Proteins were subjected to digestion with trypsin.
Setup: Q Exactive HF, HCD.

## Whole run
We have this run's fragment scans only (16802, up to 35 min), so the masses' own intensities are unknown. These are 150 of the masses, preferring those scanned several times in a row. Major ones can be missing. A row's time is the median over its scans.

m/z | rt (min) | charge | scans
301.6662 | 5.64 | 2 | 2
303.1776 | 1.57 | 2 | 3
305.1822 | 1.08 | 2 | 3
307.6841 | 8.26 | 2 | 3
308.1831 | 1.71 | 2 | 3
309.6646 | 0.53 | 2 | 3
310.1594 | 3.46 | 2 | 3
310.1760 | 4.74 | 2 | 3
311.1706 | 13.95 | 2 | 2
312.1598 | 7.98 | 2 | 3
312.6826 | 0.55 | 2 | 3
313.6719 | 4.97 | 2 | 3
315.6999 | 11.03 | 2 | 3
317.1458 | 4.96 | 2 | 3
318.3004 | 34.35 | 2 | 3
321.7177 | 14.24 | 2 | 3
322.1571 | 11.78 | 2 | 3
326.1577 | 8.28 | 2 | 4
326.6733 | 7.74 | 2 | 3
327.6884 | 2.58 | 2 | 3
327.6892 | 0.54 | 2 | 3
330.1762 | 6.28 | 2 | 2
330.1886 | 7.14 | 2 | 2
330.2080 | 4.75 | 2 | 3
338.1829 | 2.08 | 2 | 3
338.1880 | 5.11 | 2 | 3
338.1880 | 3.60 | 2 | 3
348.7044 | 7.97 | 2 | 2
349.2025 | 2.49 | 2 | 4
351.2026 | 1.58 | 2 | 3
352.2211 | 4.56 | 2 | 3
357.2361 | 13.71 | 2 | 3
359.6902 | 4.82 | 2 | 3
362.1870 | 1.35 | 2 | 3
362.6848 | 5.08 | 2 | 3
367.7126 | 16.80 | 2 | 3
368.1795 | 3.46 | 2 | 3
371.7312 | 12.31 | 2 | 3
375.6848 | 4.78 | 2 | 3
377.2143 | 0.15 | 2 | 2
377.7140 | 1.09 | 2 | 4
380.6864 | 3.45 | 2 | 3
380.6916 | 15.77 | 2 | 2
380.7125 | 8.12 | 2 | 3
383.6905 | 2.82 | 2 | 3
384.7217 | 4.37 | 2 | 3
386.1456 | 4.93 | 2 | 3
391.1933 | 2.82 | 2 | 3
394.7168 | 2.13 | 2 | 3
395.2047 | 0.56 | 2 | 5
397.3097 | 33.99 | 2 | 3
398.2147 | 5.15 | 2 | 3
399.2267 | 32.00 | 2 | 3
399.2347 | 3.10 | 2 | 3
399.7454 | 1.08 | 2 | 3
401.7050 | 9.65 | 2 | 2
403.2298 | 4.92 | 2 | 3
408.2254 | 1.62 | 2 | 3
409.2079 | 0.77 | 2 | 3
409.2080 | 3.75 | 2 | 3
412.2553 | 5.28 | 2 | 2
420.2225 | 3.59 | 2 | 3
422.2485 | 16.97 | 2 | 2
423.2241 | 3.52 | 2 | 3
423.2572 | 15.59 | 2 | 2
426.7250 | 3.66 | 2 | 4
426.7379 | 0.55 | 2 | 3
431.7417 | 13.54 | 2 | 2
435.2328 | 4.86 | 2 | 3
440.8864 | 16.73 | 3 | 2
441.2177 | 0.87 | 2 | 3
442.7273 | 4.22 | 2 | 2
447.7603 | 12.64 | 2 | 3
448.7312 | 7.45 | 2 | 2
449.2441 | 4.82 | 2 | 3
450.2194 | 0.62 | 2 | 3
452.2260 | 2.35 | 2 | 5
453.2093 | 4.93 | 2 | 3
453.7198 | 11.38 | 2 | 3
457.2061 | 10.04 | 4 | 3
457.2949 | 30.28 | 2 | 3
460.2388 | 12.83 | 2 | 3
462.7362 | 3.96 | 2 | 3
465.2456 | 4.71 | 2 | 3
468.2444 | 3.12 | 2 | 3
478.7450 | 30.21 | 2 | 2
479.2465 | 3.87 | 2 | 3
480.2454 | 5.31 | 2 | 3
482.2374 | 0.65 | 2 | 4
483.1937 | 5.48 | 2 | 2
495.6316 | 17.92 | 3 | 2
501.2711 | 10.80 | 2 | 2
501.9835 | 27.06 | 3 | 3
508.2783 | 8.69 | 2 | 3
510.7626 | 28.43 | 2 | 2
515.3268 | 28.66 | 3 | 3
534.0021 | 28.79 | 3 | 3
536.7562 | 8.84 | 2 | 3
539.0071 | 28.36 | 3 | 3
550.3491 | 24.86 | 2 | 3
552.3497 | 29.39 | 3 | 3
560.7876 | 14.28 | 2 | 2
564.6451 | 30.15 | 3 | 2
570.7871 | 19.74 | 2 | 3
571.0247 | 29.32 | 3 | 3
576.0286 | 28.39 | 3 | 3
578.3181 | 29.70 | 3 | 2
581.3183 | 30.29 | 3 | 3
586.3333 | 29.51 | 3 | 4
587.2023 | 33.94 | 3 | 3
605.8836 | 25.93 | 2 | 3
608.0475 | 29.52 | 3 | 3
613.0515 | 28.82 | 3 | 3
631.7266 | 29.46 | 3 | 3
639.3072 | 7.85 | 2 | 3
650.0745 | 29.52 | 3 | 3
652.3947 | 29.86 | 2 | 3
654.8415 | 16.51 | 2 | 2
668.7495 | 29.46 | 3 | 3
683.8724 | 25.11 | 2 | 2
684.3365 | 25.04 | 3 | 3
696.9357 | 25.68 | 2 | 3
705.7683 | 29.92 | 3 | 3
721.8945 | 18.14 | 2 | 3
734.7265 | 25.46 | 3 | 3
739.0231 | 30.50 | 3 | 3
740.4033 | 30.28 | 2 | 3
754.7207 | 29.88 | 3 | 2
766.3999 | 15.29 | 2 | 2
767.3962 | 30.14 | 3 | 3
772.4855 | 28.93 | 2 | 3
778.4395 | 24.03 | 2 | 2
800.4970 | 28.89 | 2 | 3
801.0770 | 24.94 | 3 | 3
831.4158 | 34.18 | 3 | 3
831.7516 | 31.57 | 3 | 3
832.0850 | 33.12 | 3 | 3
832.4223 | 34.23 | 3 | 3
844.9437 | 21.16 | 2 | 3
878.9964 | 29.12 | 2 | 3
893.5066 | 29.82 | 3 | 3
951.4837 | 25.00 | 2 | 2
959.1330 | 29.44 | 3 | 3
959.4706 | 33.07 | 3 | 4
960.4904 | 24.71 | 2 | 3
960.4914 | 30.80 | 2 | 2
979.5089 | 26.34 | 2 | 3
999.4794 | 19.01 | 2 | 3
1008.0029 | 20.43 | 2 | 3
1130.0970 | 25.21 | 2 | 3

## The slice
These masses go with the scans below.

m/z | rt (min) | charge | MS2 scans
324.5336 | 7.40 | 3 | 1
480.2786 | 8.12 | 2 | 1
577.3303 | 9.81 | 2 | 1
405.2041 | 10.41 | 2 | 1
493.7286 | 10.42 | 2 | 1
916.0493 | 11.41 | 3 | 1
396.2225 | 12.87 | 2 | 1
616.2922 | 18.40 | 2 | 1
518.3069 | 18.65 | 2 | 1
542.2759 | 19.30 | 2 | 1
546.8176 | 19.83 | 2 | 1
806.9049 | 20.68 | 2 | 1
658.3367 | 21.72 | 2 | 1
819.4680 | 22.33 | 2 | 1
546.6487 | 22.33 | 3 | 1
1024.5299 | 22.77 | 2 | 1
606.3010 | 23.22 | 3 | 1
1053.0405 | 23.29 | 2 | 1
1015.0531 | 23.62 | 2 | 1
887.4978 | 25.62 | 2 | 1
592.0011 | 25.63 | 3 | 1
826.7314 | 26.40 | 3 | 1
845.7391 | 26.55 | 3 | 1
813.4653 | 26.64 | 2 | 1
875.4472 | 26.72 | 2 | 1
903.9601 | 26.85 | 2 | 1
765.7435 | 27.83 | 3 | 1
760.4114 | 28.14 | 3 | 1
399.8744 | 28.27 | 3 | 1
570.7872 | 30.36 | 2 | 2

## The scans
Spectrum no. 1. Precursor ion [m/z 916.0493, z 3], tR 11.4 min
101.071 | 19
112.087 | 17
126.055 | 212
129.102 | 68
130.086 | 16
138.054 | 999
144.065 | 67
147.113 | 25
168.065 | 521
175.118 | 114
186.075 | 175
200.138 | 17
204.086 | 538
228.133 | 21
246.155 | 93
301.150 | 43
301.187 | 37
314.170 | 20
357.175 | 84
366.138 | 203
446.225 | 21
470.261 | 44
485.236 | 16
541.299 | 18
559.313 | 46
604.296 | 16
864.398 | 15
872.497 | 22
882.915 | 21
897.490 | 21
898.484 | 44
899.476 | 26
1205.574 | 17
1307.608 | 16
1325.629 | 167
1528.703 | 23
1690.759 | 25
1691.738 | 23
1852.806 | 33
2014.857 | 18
Call: none found

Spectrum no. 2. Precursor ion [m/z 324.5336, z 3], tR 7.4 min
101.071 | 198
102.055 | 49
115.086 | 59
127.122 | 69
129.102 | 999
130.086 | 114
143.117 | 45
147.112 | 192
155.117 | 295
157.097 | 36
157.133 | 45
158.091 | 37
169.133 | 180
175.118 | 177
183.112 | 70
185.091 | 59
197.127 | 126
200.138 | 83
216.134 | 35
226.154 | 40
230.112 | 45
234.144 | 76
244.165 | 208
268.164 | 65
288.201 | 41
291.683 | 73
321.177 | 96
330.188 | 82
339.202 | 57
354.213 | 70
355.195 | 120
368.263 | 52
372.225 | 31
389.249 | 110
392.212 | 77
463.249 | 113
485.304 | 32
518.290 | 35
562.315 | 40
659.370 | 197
Call: IAKPVAASSK
Reliability: 99%
Matched peaks: y1-H2O at 129.102, y1-NH3 at 130.086, y1 at 147.112, a2 at 157.133, b4-NH3++ at 197.127, y2-H2O at 216.134, AAS internal at 230.112, y2 at 234.144, PVA internal at 268.164, y3 at 321.177, y7++ at 330.188, PVAA internal at 339.202, y4 at 392.212, y5 at 463.249, y6 at 562.315, y7 at 659.370

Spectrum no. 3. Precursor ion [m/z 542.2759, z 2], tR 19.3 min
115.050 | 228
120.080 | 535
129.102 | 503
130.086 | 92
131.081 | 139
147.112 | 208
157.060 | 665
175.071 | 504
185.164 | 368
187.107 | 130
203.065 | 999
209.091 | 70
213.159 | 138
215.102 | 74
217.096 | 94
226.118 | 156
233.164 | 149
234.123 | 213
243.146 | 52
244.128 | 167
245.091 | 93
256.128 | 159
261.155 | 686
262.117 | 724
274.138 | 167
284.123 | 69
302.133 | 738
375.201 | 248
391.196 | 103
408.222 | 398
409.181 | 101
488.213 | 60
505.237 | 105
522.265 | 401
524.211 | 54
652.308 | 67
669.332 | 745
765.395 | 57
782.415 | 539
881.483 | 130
Call: SDVLFNFNK
Reliability: 99%
Matched peaks: Imm-F at 120.080, y1-H2O at 129.102, y1-NH3 at 130.086, y1 at 147.112, a2 at 175.071, VL-CO internal at 185.164, DV-CO internal at 187.107, b2 at 203.065, VL internal at 213.159, DV internal at 215.102, FN-CO internal at 234.123, y2-H2O at 243.146, y2-NH3 at 244.128, y2 at 261.155, FN internal at 262.117, a3 at 274.138, b3-H2O at 284.123, b3 at 302.133, LFN internal at 375.201, y3-NH3 at 391.196, y3 at 408.222, y4-NH3 at 505.237, y4 at 522.265, y5-NH3 at 652.308, y5 at 669.332, y6-NH3 at 765.395, y6 at 782.415, y7 at 881.483

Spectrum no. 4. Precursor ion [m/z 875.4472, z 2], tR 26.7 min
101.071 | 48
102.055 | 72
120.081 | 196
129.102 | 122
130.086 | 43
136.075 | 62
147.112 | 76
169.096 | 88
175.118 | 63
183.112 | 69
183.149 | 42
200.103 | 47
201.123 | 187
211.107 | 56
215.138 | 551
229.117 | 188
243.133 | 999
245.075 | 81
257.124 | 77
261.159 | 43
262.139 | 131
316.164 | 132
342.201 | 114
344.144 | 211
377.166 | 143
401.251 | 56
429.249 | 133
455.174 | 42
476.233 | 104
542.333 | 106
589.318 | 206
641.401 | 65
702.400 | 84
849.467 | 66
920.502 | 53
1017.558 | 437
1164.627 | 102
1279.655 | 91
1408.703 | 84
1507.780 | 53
Call: IEVEDFPAFILVDDK
Reliability: 99%
Matched peaks: Imm-E at 102.055, Imm-F at 120.081, y1-H2O at 129.102, y1-NH3 at 130.086, y1 at 147.112, PA internal at 169.096, EV-CO internal at 201.123, EV-H2O internal at 211.107, a2 at 215.138, EV internal at 229.117, b2 at 243.133, ED internal at 245.075, FI internal at 261.159, y2 at 262.139, FPA internal at 316.164, b3 at 342.201, VED internal at 344.144, y3 at 377.166, PAFI internal at 429.249, y4 at 476.233, PAFIL internal at 542.333, y5 at 589.318, PAFILV internal at 641.401, y6 at 702.400, y7 at 849.467, y8 at 920.502, y9 at 1017.558, y10 at 1164.627, y11 at 1279.655, y12 at 1408.703

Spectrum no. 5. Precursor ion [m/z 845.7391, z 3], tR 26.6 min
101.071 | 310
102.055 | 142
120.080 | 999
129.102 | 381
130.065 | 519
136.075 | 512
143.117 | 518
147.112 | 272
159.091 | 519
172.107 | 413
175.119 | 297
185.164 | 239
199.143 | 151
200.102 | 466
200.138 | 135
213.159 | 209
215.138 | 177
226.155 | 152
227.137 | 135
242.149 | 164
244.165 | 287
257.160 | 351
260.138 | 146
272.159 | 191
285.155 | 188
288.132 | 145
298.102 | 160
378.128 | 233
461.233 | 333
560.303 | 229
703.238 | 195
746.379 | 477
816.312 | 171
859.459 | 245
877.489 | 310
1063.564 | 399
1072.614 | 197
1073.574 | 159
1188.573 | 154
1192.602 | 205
Call: [Carbamidomethyl]-LTPSNC[Carbamidomethyl]DELLFDDVIWVDQAK
Reliability: 35%
Matched peaks: Imm-Q at 101.071, Imm-E at 102.055, Imm-F at 120.080, y1-H2O at 129.102, a1 at 143.117, y1 at 147.112, Imm-W at 159.091, y2-H2O at 200.138, a2 at 244.165, b2 at 272.159, FDD internal at 378.128, y4 at 461.233, y5 at 560.303, y6 at 746.379, y7 at 859.459, y10 at 1188.573

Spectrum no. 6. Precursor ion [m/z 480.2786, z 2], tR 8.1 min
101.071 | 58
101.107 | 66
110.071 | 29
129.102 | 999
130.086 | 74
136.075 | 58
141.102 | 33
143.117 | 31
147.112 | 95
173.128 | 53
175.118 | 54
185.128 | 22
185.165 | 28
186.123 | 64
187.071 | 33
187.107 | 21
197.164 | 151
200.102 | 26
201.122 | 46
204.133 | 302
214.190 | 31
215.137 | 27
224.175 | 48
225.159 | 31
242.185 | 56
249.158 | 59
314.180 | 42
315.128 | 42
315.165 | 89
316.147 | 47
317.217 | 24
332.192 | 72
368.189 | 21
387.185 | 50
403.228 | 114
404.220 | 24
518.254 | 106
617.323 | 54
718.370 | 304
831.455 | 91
Call: KITVDAQGK
Reliability: 99%
Matched peaks: Imm-Q at 101.071, a1 at 101.107, y1-H2O at 129.102, y1-NH3 at 130.086, y1 at 147.112, TV-CO internal at 173.128, y2-H2O at 186.123, DA internal at 187.071, y2-NH3 at 187.107, AQ internal at 200.102, TV internal at 201.122, y2 at 204.133, a2 at 214.190, IT internal at 215.137, b2-H2O at 224.175, b2-NH3 at 225.159, b2 at 242.185, y3-H2O at 314.180, DAQ internal at 315.128, y3-NH3 at 315.165, TVD internal at 316.147, y3 at 332.192, TVDA internal at 387.185, y4 at 403.228, y5 at 518.254, y6 at 617.323, y7 at 718.370, y8 at 831.455

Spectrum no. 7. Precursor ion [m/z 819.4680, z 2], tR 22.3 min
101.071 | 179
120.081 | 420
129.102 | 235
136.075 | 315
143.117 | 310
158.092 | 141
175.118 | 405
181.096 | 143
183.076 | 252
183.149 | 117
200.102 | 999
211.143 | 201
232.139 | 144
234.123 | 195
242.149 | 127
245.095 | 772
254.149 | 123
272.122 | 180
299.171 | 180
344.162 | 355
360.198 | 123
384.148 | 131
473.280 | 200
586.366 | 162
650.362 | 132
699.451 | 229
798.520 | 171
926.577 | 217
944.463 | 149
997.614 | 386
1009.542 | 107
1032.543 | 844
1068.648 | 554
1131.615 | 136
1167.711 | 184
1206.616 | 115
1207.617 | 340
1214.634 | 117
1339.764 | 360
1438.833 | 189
Call: AQVGDVAAQVLLLQGR
Reliability: 99%
Matched peaks: Imm-Q at 101.071, y1-NH3 at 158.092, y1 at 175.118, b2-NH3 at 183.076, b2 at 200.102, y2 at 232.139, LQ internal at 242.149, VGD internal at 272.122, b3 at 299.171, y3 at 360.198, y4 at 473.280, y5 at 586.366, y6 at 699.451, y7 at 798.520, y8 at 926.577, y9 at 997.614, y10 at 1068.648, y11 at 1167.711, y13 at 1339.764, y14 at 1438.833

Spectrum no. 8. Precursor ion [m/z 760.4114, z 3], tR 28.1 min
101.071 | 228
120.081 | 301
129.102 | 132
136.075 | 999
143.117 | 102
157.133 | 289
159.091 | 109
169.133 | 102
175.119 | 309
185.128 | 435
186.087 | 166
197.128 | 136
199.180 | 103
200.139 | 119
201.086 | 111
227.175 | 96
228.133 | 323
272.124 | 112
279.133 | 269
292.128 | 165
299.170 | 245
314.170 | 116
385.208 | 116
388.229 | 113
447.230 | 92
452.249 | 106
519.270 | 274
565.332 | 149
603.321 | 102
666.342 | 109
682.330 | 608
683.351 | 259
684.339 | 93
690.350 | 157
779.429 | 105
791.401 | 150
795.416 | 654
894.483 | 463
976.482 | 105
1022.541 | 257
Call: LAEALNALLANYQVLYMNVR
Reliability: 99%
Matched peaks: Imm-Q at 101.071, Imm-Y at 136.075, a2 at 157.133, y1 at 175.119, b2 at 185.128, NA internal at 186.087, LL-CO internal at 199.180, LN-CO internal at 200.139, AE internal at 201.086, LL internal at 227.175, LN internal at 228.133, AEA internal at 272.124, YQ internal at 292.128, ALN internal at 299.170, b3 at 314.170, b4 at 385.208, y3 at 388.229, y4 at 519.270, b7-NH3 at 666.342, y5 at 682.330, b8-NH3 at 779.429, y6 at 795.416, y7 at 894.483, y8 at 1022.541

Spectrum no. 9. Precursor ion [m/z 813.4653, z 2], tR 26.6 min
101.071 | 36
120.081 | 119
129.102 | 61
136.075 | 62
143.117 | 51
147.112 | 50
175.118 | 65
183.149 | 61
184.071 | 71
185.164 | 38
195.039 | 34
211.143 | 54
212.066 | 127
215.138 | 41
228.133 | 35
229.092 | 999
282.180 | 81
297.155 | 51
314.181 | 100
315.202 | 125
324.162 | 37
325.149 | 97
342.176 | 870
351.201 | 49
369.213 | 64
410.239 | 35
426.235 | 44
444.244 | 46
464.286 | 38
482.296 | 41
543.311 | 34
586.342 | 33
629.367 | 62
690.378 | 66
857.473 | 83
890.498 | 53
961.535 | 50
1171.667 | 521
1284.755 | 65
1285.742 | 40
Call: NNLLPLASIFVEPAK
Reliability: 99%
Matched peaks: Imm-F at 120.081, y1-H2O at 129.102, y1 at 147.112, LP-CO internal at 183.149, LP internal at 211.143, b2-NH3 at 212.066, NL internal at 228.133, b2 at 229.092, PLA internal at 282.180, a3 at 314.181, y3 at 315.202, b3-H2O at 324.162, b3-NH3 at 325.149, b3 at 342.176, PLAS internal at 369.213, y4-H2O at 426.235, y4 at 444.244, PLASI internal at 482.296, y5 at 543.311, y11++ at 586.342, PLASIF internal at 629.367, y6 at 690.378, y8 at 890.498, y9 at 961.535, y11 at 1171.667, y12 at 1284.755

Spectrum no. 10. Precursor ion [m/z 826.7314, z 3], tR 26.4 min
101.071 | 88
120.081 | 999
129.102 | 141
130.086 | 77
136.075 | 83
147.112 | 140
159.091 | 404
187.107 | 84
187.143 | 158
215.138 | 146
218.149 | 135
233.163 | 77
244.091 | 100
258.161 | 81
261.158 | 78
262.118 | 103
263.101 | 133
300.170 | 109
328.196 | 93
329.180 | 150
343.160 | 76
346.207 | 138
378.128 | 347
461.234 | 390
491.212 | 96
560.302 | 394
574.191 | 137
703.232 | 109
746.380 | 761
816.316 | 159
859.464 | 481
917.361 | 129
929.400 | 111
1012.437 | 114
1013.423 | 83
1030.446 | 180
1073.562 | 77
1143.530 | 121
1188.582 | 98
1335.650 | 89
Call: LTPSNC[Carbamidomethyl]DELLFDDVIWVDQAK
Reliability: 99%
Matched peaks: Imm-Q at 101.071, Imm-F at 120.081, y1-H2O at 129.102, y1-NH3 at 130.086, y1 at 147.112, Imm-W at 159.091, a2 at 187.143, b2 at 215.138, y2 at 218.149, LF-CO internal at 233.163, DQ internal at 244.091, LF internal at 261.158, FD internal at 263.101, IW internal at 300.170, y3-H2O at 328.196, y3-NH3 at 329.180, VDQ internal at 343.160, y3 at 346.207, FDD internal at 378.128, y4 at 461.234, LFDD internal at 491.212, y5 at 560.302, PSNC[Carbamidomethyl]D internal at 574.191, PSNC[Carbamidomethyl]DE internal at 703.232, y6 at 746.380, y7 at 859.464, b8 at 917.361, b9-H2O at 1012.437, b9-NH3 at 1013.423, b9 at 1030.446, y9 at 1073.562, b10 at 1143.530, y10 at 1188.582, y11 at 1335.650

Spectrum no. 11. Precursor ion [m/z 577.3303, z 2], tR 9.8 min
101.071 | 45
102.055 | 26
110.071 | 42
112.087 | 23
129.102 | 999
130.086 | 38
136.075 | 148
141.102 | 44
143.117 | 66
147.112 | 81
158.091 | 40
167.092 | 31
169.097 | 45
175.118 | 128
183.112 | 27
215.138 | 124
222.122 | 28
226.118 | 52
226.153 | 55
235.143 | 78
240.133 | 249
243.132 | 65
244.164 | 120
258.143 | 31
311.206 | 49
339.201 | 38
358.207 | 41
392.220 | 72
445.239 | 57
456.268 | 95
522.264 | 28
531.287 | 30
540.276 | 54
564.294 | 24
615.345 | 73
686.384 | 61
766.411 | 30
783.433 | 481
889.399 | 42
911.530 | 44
Call: IEKPAGISNPK
Reliability: 99%
Matched peaks: Imm-E at 102.055, y1-H2O at 129.102, y1-NH3 at 130.086, y1 at 147.112, a2 at 215.138, PAG internal at 226.118, y2-H2O at 226.153, GIS-H2O internal at 240.133, b2 at 243.132, y2 at 244.164, GIS internal at 258.143, PAGI internal at 339.201, y3 at 358.207, y8++ at 392.220, y4 at 445.239, y9++ at 456.268, PAGISN internal at 540.276, y6 at 615.345, y7 at 686.384, y8-NH3 at 766.411, y8 at 783.433, y9 at 911.530

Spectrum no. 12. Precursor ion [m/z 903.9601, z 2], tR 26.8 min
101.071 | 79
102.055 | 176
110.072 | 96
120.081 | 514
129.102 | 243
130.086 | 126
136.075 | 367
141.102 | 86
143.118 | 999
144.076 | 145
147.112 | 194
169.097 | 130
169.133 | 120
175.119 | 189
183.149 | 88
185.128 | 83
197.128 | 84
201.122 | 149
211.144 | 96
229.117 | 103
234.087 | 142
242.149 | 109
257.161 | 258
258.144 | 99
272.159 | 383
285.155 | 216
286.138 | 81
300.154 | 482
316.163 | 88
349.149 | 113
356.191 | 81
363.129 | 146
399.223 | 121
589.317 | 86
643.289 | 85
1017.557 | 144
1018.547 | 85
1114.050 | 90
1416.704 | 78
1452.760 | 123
Call: [Carbamidomethyl]-IEVEDFPAFILVDDK
Reliability: 35%
Matched peaks: Imm-E at 102.055, Imm-F at 120.081, y1-H2O at 129.102, y1-NH3 at 130.086, PA-CO internal at 141.102, a1 at 143.118, y1 at 147.112, PA internal at 169.097, EV-CO internal at 201.122, EV internal at 229.117, a2 at 272.159, b2 at 300.154, FPA internal at 316.163, b3 at 399.223, y5 at 589.317, b5 at 643.289, y9 at 1017.557

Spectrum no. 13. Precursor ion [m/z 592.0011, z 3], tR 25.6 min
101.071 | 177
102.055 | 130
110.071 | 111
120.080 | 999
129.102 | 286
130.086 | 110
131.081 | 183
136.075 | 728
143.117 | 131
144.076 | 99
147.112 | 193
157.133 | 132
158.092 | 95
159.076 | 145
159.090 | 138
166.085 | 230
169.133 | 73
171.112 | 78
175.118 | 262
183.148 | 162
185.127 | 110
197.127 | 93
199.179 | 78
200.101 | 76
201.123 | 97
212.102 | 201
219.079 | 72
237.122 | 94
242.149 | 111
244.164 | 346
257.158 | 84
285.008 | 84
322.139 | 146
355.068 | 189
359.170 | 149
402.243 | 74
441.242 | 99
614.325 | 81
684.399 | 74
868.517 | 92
Call: SAYLPNFLALQQALPK
Reliability: 90%
Matched peaks: Imm-Q at 101.071, Imm-F at 120.080, y1-H2O at 129.102, y1-NH3 at 130.086, a2 at 131.081, Imm-Y at 136.075, y1 at 147.112, LA-CO internal at 157.133, b2 at 159.076, LA internal at 185.127, QA internal at 200.101, PN internal at 212.102, LQ internal at 242.149, y2 at 244.164, b3 at 322.139, PNF internal at 359.170, ALQQ internal at 441.242, y6 at 684.399, y8 at 868.517

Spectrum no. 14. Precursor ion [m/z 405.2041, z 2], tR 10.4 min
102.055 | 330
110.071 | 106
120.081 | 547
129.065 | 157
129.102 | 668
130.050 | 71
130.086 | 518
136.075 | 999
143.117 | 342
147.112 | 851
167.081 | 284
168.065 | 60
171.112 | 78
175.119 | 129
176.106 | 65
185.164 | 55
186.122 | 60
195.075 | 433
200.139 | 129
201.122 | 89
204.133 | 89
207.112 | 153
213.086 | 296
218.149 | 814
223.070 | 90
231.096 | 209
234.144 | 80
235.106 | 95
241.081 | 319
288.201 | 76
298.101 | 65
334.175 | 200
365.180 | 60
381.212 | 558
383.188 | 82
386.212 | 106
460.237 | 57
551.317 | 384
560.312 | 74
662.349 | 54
Call: EEGLYAK
Reliability: 85%
Matched peaks: a1 at 102.055, y1-H2O at 129.102, y1-NH3 at 130.086, Imm-Y at 136.075, GL-CO internal at 143.117, y1 at 147.112, GL internal at 171.112, y2-H2O at 200.139, y2-NH3 at 201.122, YA-CO internal at 207.112, y2 at 218.149, a2 at 231.096, YA internal at 235.106, b2-H2O at 241.081, b3-H2O at 298.101, GLY internal at 334.175, y3 at 381.212, y5 at 551.317, y6-H2O at 662.349

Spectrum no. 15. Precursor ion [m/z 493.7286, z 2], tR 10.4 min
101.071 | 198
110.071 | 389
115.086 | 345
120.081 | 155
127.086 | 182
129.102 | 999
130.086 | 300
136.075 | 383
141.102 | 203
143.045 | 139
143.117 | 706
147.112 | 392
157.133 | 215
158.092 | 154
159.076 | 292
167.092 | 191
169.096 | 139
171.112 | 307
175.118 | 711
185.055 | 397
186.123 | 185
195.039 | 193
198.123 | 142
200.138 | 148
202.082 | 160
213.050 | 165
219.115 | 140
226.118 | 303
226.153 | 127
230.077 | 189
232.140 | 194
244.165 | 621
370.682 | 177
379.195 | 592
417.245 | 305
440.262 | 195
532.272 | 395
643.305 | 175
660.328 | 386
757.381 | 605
Call: unidentified

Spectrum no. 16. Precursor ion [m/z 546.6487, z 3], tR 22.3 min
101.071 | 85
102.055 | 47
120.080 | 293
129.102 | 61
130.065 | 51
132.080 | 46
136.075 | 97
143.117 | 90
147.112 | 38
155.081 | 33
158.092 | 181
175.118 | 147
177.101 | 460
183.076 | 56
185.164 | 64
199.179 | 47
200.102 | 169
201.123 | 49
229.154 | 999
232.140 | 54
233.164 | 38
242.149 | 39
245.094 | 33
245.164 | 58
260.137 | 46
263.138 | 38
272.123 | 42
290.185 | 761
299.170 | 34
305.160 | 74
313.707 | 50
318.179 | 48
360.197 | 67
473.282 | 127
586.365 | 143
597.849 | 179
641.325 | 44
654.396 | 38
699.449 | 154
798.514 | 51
Same neutral mass as scan 7, at another charge and at about the same time. The peaks in common include scan 7's b3, y1, y2, y3, y4, y5, y6 and y7.
Call: AQVGDVAAQVLLLQGR
Reliability: 99%
Matched peaks: Imm-Q at 101.071, y1-NH3 at 158.092, y1 at 175.118, b2-NH3 at 183.076, b2 at 200.102, y2 at 232.140, VAA internal at 242.149, VGD internal at 272.123, b3 at 299.170, y3 at 360.197, y4 at 473.282, y5 at 586.365, b7 at 641.325, y6 at 699.449, y7 at 798.514

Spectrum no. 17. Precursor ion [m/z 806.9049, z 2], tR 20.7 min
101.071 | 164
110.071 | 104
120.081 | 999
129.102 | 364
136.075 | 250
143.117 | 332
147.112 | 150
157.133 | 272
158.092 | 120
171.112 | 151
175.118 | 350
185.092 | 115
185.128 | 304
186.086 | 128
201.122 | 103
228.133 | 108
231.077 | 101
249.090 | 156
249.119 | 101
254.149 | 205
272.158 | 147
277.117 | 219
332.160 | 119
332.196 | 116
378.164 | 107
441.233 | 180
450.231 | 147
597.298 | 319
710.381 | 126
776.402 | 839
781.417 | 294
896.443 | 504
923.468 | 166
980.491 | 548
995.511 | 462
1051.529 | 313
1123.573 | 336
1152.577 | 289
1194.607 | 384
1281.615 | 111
Call: GLTM[Oxidation]AQVDAIFSSTR
Reliability: 99%
Matched peaks: Imm-Q at 101.071, Imm-F at 120.081, a2 at 143.117, AI-CO internal at 157.133, y1-NH3 at 158.092, b2 at 171.112, y1 at 175.118, AI internal at 185.128, QV internal at 228.133, TM[Oxidation]-H2O internal at 231.077, TM[Oxidation] internal at 249.090, b3-H2O at 254.149, b3 at 272.158, AIF internal at 332.196, y4 at 450.231, y5 at 597.298, y6 at 710.381, y7 at 781.417, y8 at 896.443, y9 at 995.511, y10 at 1123.573, y11 at 1194.607

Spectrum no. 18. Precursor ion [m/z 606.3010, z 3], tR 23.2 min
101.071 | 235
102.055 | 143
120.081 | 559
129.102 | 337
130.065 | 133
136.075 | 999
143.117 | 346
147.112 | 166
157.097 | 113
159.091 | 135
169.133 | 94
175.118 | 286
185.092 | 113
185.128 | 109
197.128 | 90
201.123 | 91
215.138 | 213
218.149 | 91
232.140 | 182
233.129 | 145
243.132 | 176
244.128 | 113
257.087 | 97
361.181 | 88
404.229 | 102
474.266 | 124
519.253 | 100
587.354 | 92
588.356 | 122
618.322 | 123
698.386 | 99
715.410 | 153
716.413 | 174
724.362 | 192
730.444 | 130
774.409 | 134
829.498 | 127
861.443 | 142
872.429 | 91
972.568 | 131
Call: M[Oxidation]IIGGFSAYSGVVDWAK
Reliability: 90%
Matched peaks: Imm-F at 120.081, y1-H2O at 129.102, Imm-Y at 136.075, y1 at 147.112, Imm-W at 159.091, b2-CH4SO at 197.128, y2-NH3 at 201.123, y2 at 218.149, a2 at 233.129, SGV internal at 244.128, y3 at 404.229, y4 at 519.253, y5 at 618.322, y7 at 774.409, y8 at 861.443

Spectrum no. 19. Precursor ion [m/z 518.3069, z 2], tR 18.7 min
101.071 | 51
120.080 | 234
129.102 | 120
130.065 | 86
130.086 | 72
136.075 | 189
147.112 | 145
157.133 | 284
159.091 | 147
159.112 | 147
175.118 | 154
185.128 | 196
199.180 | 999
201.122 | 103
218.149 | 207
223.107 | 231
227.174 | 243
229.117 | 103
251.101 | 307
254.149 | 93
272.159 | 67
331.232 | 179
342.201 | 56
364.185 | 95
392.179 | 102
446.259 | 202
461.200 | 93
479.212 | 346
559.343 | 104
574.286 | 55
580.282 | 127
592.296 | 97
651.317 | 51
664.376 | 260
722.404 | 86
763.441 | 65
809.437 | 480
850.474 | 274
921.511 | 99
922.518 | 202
Call: ILSYIDIAK
Reliability: 99%
Matched peaks: y1-H2O at 129.102, y1-NH3 at 130.086, Imm-Y at 136.075, y1 at 147.112, IA-CO internal at 157.133, IA internal at 185.128, a2 at 199.180, y2-NH3 at 201.122, y2 at 218.149, SY-CO internal at 223.107, b2 at 227.174, ID internal at 229.117, SY internal at 251.101, y3 at 331.232, IDI internal at 342.201, LSY internal at 364.185, YID internal at 392.179, y4 at 446.259, SYID internal at 479.212, y5 at 559.343, y6 at 722.404, y7 at 809.437, y8 at 922.518

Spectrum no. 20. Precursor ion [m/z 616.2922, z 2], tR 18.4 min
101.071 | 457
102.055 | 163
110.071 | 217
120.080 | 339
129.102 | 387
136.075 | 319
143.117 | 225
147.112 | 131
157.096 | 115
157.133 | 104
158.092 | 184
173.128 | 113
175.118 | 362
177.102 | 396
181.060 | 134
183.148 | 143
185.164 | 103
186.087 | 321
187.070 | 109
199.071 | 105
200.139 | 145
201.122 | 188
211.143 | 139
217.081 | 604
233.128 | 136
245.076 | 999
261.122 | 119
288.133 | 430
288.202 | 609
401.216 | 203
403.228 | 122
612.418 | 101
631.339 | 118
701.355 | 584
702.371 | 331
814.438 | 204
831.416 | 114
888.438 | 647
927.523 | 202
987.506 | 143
Call: DEVGEAIDDLR
Reliability: 99%
Matched peaks: Imm-E at 102.055, VG-CO internal at 129.102, VG internal at 157.096, y1-NH3 at 158.092, y1 at 175.118, GE internal at 187.070, a2 at 217.081, b2 at 245.076, y2 at 288.202, y3 at 403.228, y5 at 631.339, y6 at 702.371, y7 at 831.416, y8 at 888.438, y9 at 987.506

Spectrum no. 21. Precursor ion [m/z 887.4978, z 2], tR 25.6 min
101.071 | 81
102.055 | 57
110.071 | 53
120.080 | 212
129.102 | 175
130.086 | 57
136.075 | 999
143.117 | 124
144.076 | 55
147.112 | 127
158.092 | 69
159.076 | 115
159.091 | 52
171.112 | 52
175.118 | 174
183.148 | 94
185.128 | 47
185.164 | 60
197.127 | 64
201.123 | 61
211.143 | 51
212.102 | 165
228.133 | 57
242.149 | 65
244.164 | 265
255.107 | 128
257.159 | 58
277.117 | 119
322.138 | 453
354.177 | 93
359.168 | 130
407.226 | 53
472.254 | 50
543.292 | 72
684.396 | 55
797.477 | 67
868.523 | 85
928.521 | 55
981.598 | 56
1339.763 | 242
The same neutral mass as scan 13, in a different charge state and at about the same time. Shared peaks include scan 13's b2, b3, y1, y2, y6 and y8.
Call: SAYLPNFLALQQALPK
Reliability: 99%
Matched peaks: Imm-Q at 101.071, Imm-F at 120.080, y1-H2O at 129.102, y1-NH3 at 130.086, Imm-Y at 136.075, y1 at 147.112, b2 at 159.076, LP-CO internal at 183.148, LA internal at 185.128, LP internal at 211.143, PN internal at 212.102, LQ internal at 242.149, y2 at 244.164, b3 at 322.138, PNF internal at 359.168, LPNF internal at 472.254, PNFLA internal at 543.292, y6 at 684.396, y7 at 797.477, y8 at 868.523, y9 at 981.598, y12 at 1339.763

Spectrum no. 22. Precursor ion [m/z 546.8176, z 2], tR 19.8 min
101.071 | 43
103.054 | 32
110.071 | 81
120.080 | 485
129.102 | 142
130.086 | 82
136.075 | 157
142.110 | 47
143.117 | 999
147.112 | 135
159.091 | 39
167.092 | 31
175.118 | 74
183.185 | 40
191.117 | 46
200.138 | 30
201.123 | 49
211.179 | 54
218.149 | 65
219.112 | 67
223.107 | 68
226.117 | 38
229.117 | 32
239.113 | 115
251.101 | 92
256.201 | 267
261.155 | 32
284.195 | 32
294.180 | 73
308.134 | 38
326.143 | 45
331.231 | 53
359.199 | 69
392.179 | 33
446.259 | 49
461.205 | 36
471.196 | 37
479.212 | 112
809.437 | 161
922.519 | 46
Compared with scan 19, this peptide measures about 57.02 Da heavier. Shared peaks include that scan's y1, y2, y3, y4, y7 and y8. Shifted by that mass: scan 19's b2 to 284.195.
Call: [Carbamidomethyl]-ILSYIDIAK
Reliability: 90%
Matched peaks: y1-H2O at 129.102, y1-NH3 at 130.086, Imm-Y at 136.075, a1 at 143.117, y1 at 147.112, y2-H2O at 200.138, y2-NH3 at 201.123, y2 at 218.149, SY-CO internal at 223.107, ID internal at 229.117, SY internal at 251.101, a2 at 256.201, b2 at 284.195, y3 at 331.231, YID internal at 392.179, y4 at 446.259, SYID internal at 479.212, y7 at 809.437, y8 at 922.519

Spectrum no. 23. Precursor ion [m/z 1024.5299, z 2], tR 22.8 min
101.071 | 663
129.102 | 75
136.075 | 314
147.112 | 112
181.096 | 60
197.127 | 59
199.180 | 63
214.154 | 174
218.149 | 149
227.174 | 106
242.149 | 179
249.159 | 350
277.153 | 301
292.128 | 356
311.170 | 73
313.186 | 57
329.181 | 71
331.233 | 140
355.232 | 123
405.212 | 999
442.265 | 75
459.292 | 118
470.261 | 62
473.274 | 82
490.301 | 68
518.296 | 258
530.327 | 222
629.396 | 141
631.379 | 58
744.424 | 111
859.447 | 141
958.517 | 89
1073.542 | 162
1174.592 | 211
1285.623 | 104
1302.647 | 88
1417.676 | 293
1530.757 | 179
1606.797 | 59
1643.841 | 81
Call: IYQLLDQTDVDDVAQLAK
Reliability: 99%
Matched peaks: Imm-Q at 101.071, y1-H2O at 129.102, Imm-Y at 136.075, y1 at 147.112, LL-CO internal at 199.180, QL-CO internal at 214.154, y2 at 218.149, LL internal at 227.174, QL internal at 242.149, a2 at 249.159, b2 at 277.153, YQ internal at 292.128, AQL internal at 313.186, y3 at 331.233, QLL internal at 355.232, b3 at 405.212, y4-NH3 at 442.265, y4 at 459.292, QLLD internal at 470.261, a4 at 490.301, b4 at 518.296, y5 at 530.327, y6 at 629.396, b5 at 631.379, y7 at 744.424, y8 at 859.447, y9 at 958.517, y10 at 1073.542, y11 at 1174.592, y12-NH3 at 1285.623, y12 at 1302.647, y13 at 1417.676, y14 at 1530.757, y15 at 1643.841

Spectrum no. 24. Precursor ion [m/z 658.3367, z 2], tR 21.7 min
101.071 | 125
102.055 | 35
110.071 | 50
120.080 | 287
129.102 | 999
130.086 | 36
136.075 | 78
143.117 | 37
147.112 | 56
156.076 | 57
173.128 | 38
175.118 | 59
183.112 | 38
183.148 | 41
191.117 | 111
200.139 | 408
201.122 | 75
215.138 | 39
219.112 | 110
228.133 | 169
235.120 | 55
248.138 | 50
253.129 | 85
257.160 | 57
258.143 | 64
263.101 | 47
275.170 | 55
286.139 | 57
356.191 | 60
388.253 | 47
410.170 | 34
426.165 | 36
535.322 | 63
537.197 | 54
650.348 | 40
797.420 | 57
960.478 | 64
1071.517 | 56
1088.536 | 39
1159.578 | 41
Call: [Carbamidomethyl]-VAQYFDFLQK
Reliability: 85%
Matched peaks: Imm-Q at 101.071, Imm-F at 120.080, a1 at 129.102, y1-NH3 at 130.086, Imm-Y at 136.075, y1 at 147.112, a2 at 200.139, b2 at 228.133, y2-H2O at 257.160, y2-NH3 at 258.143, FD internal at 263.101, y2 at 275.170, b3 at 356.191, y3 at 388.253, FDF internal at 410.170, YFD internal at 426.165, y4 at 535.322, y5 at 650.348, y6 at 797.420, y7 at 960.478, y8-NH3 at 1071.517, y8 at 1088.536, y9 at 1159.578

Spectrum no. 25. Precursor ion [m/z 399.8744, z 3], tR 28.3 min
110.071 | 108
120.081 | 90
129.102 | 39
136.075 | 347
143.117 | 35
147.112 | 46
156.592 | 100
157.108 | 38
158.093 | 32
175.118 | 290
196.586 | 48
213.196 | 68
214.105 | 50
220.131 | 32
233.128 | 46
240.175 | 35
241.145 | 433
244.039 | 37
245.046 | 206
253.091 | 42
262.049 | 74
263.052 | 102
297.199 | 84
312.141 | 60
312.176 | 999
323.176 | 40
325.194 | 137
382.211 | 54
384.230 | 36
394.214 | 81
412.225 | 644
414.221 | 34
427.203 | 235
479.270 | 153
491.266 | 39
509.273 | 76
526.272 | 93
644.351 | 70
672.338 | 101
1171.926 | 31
Call: none found

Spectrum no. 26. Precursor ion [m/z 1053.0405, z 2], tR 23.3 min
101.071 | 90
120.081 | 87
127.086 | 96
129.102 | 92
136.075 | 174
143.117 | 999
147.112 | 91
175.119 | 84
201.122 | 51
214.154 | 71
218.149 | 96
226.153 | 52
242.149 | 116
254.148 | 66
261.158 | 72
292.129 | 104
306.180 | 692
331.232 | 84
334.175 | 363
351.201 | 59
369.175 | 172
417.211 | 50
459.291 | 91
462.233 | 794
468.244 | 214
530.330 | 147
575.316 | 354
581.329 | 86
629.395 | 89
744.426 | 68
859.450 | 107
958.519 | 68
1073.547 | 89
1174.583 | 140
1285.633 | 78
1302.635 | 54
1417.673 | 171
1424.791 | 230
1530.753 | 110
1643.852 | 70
Against scan 23, the neutral mass is about 57.02 Da heavier. Shared peaks include scan 23's y8, y9, y10, y11, y12, y13, y14 and y15. Shifted by that mass: scan 23's b2 to 334.175, b3 to 462.233, b4 to 575.316.
Call: [Carbamidomethyl]-IYQLLDQTDVDDVAQLAK
Reliability: 75%
Matched peaks: Imm-Q at 101.071, y1-H2O at 129.102, Imm-Y at 136.075, a1 at 143.117, y1 at 147.112, y2-NH3 at 201.122, QL-CO internal at 214.154, y2 at 218.149, QL internal at 242.149, YQ internal at 292.129, a2 at 306.180, y3 at 331.232, b2 at 334.175, y4 at 459.291, b3 at 462.233, y5 at 530.330, b4 at 575.316, y6 at 629.395, y7 at 744.426, y8 at 859.450, y9 at 958.519, y10 at 1073.547, y11 at 1174.583, y12-NH3 at 1285.633, y12 at 1302.635, y13 at 1417.673, y14 at 1530.753, y15 at 1643.852

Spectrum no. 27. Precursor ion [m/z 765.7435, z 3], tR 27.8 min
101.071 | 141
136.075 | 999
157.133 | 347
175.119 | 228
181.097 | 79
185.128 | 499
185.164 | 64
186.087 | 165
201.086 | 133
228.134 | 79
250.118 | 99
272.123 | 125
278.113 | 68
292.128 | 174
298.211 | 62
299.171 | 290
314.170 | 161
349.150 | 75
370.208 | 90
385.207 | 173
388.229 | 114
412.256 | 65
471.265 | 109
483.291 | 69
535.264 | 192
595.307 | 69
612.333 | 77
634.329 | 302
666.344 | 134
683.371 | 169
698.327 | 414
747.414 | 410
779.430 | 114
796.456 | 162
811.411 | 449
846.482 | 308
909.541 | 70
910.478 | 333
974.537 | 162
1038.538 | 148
Compared with scan 8, this peptide measures about 16.00 Da heavier. Recurring here: that scan's b2, b3, b4, y1 and y3. Shifted by that mass: that scan's y4 to 535.264, y5 to 698.327, y6 to 811.411, y7 to 910.478, y8 to 1038.538.
Call: LAEALNALLANYQVLYM[Oxidation]NVR
Reliability: 99%
Matched peaks: Imm-Q at 101.071, Imm-Y at 136.075, a2 at 157.133, y1 at 175.119, b2 at 185.128, NA internal at 186.087, AE internal at 201.086, LN internal at 228.134, NY-CO internal at 250.118, AEA internal at 272.123, NY internal at 278.113, YQ internal at 292.128, ALL internal at 298.211, ALN internal at 299.171, b3 at 314.170, ANY internal at 349.150, ALNA internal at 370.208, b4 at 385.207, y3 at 388.229, LNAL internal at 412.256, y4-CH4SO at 471.265, y4 at 535.264, b6-NH3 at 595.307, b6 at 612.333, y5-CH4SO at 634.329, b7-NH3 at 666.344, b7 at 683.371, y5 at 698.327, y6-CH4SO at 747.414, b8-NH3 at 779.430, b8 at 796.456, y6 at 811.411, y7-CH4SO at 846.482, b9 at 909.541, y7 at 910.478, y8-CH4SO at 974.537, y8 at 1038.538

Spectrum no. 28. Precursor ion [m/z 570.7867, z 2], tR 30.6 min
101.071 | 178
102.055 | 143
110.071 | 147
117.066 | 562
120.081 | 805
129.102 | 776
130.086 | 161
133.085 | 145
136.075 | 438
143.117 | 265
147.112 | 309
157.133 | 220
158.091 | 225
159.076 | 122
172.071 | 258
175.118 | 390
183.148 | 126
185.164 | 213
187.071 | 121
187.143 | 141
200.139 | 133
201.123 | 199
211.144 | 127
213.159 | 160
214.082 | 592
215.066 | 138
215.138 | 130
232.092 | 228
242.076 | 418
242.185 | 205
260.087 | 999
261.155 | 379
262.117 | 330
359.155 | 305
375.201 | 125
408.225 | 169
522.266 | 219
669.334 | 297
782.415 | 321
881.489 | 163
Against scan 3, this peptide measures about 57.02 Da heavier. The peaks in common include that scan's y1, y2, y3, y4, y5, y6 and y7. Shifted by that mass: scan 3's b2 to 260.087, b3 to 359.155.
Call: [Carbamidomethyl]-SDVLFNFNK
Reliability: 70%
Matched peaks: a1 at 117.066, Imm-F at 120.081, y1-H2O at 129.102, y1-NH3 at 130.086, y1 at 147.112, VL-CO internal at 185.164, VL internal at 213.159, a2 at 232.092, b2-H2O at 242.076, b2 at 260.087, y2 at 261.155, FN internal at 262.117, b3 at 359.155, LFN internal at 375.201, y3 at 408.225, y4 at 522.266, y5 at 669.334, y6 at 782.415, y7 at 881.489

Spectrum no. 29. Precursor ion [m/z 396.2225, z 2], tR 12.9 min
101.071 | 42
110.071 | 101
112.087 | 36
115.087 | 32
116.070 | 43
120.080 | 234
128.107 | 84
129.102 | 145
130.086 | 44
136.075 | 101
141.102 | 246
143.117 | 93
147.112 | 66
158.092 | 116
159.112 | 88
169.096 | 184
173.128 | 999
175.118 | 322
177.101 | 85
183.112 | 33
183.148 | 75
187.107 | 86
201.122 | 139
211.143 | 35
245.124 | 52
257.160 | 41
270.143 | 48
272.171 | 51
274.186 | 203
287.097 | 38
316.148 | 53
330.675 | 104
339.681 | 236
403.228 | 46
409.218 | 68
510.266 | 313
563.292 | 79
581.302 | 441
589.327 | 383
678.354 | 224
Call: IPATFSR
Reliability: 95%
Matched peaks: Imm-R-NH3 at 112.087, Imm-F at 120.080, y1-NH3 at 158.092, y1 at 175.118, a2 at 183.148, b2 at 211.143, y2-NH3 at 245.124, PAT internal at 270.143, y6-H2O++ at 330.675, y6++ at 339.681, y3 at 409.218, y4 at 510.266, y5-H2O at 563.292, y5 at 581.302, y6 at 678.354

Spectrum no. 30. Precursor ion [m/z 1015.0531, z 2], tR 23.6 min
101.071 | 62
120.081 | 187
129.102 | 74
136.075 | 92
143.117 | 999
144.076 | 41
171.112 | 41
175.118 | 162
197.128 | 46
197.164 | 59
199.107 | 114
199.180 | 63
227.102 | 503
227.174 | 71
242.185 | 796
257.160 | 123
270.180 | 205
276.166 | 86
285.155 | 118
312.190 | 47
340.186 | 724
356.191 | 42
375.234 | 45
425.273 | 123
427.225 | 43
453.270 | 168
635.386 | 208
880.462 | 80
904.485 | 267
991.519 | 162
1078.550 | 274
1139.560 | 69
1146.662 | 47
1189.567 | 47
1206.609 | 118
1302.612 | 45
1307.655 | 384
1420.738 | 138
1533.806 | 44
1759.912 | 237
Call: [Carbamidomethyl]-IVPELITQSSPGDLFVTR
Reliability: 80%
Matched peaks: Imm-Q at 101.071, Imm-F at 120.081, a1 at 143.117, b1 at 171.112, y1 at 175.118, VP internal at 197.128, PE-CO internal at 199.107, LI-CO internal at 199.180, PE internal at 227.102, LI internal at 227.174, a2 at 242.185, b2 at 270.180, y2 at 276.166, PEL internal at 340.186, y3 at 375.234, PELI internal at 453.270, y5 at 635.386, y16++ at 880.462, y8 at 904.485, y9 at 991.519, y10 at 1078.550, y11 at 1206.609, y12 at 1307.655, y13 at 1420.738, y16 at 1759.912

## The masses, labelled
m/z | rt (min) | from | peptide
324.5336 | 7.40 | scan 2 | IAKPVAASSK
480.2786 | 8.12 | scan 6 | KITVDAQGK
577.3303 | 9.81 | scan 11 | IEKPAGISNPK
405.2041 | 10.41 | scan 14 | EEGLYAK
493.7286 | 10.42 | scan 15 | unlabelled
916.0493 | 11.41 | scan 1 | unlabelled
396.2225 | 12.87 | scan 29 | IPATFSR
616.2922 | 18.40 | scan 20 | DEVGEAIDDLR
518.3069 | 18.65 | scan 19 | ILSYIDIAK
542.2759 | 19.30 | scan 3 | SDVLFNFNK
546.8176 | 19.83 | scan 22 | [Carbamidomethyl]-ILSYIDIAK
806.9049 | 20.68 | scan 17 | GLTM[Oxidation]AQVDAIFSSTR
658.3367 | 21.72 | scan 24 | [Carbamidomethyl]-VAQYFDFLQK
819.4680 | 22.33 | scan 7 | AQVGDVAAQVLLLQGR
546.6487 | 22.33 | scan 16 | AQVGDVAAQVLLLQGR
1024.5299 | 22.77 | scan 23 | IYQLLDQTDVDDVAQLAK
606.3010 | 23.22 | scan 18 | M[Oxidation]IIGGFSAYSGVVDWAK
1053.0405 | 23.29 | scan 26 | [Carbamidomethyl]-IYQLLDQTDVDDVAQLAK (uncertain)
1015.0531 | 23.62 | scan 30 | [Carbamidomethyl]-IVPELITQSSPGDLFVTR (uncertain)
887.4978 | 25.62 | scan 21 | SAYLPNFLALQQALPK
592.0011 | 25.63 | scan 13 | SAYLPNFLALQQALPK
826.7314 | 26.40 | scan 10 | LTPSNC[Carbamidomethyl]DELLFDDVIWVDQAK
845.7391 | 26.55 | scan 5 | [Carbamidomethyl]-LTPSNC[Carbamidomethyl]DELLFDDVIWVDQAK (only a guess)
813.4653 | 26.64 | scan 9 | NNLLPLASIFVEPAK
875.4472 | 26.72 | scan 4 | IEVEDFPAFILVDDK
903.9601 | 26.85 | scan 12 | [Carbamidomethyl]-IEVEDFPAFILVDDK (only a guess)
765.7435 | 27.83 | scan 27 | LAEALNALLANYQVLYM[Oxidation]NVR
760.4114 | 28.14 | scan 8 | LAEALNALLANYQVLYMNVR
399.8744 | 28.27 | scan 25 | unlabelled
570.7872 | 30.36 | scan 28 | [Carbamidomethyl]-SDVLFNFNK (uncertain)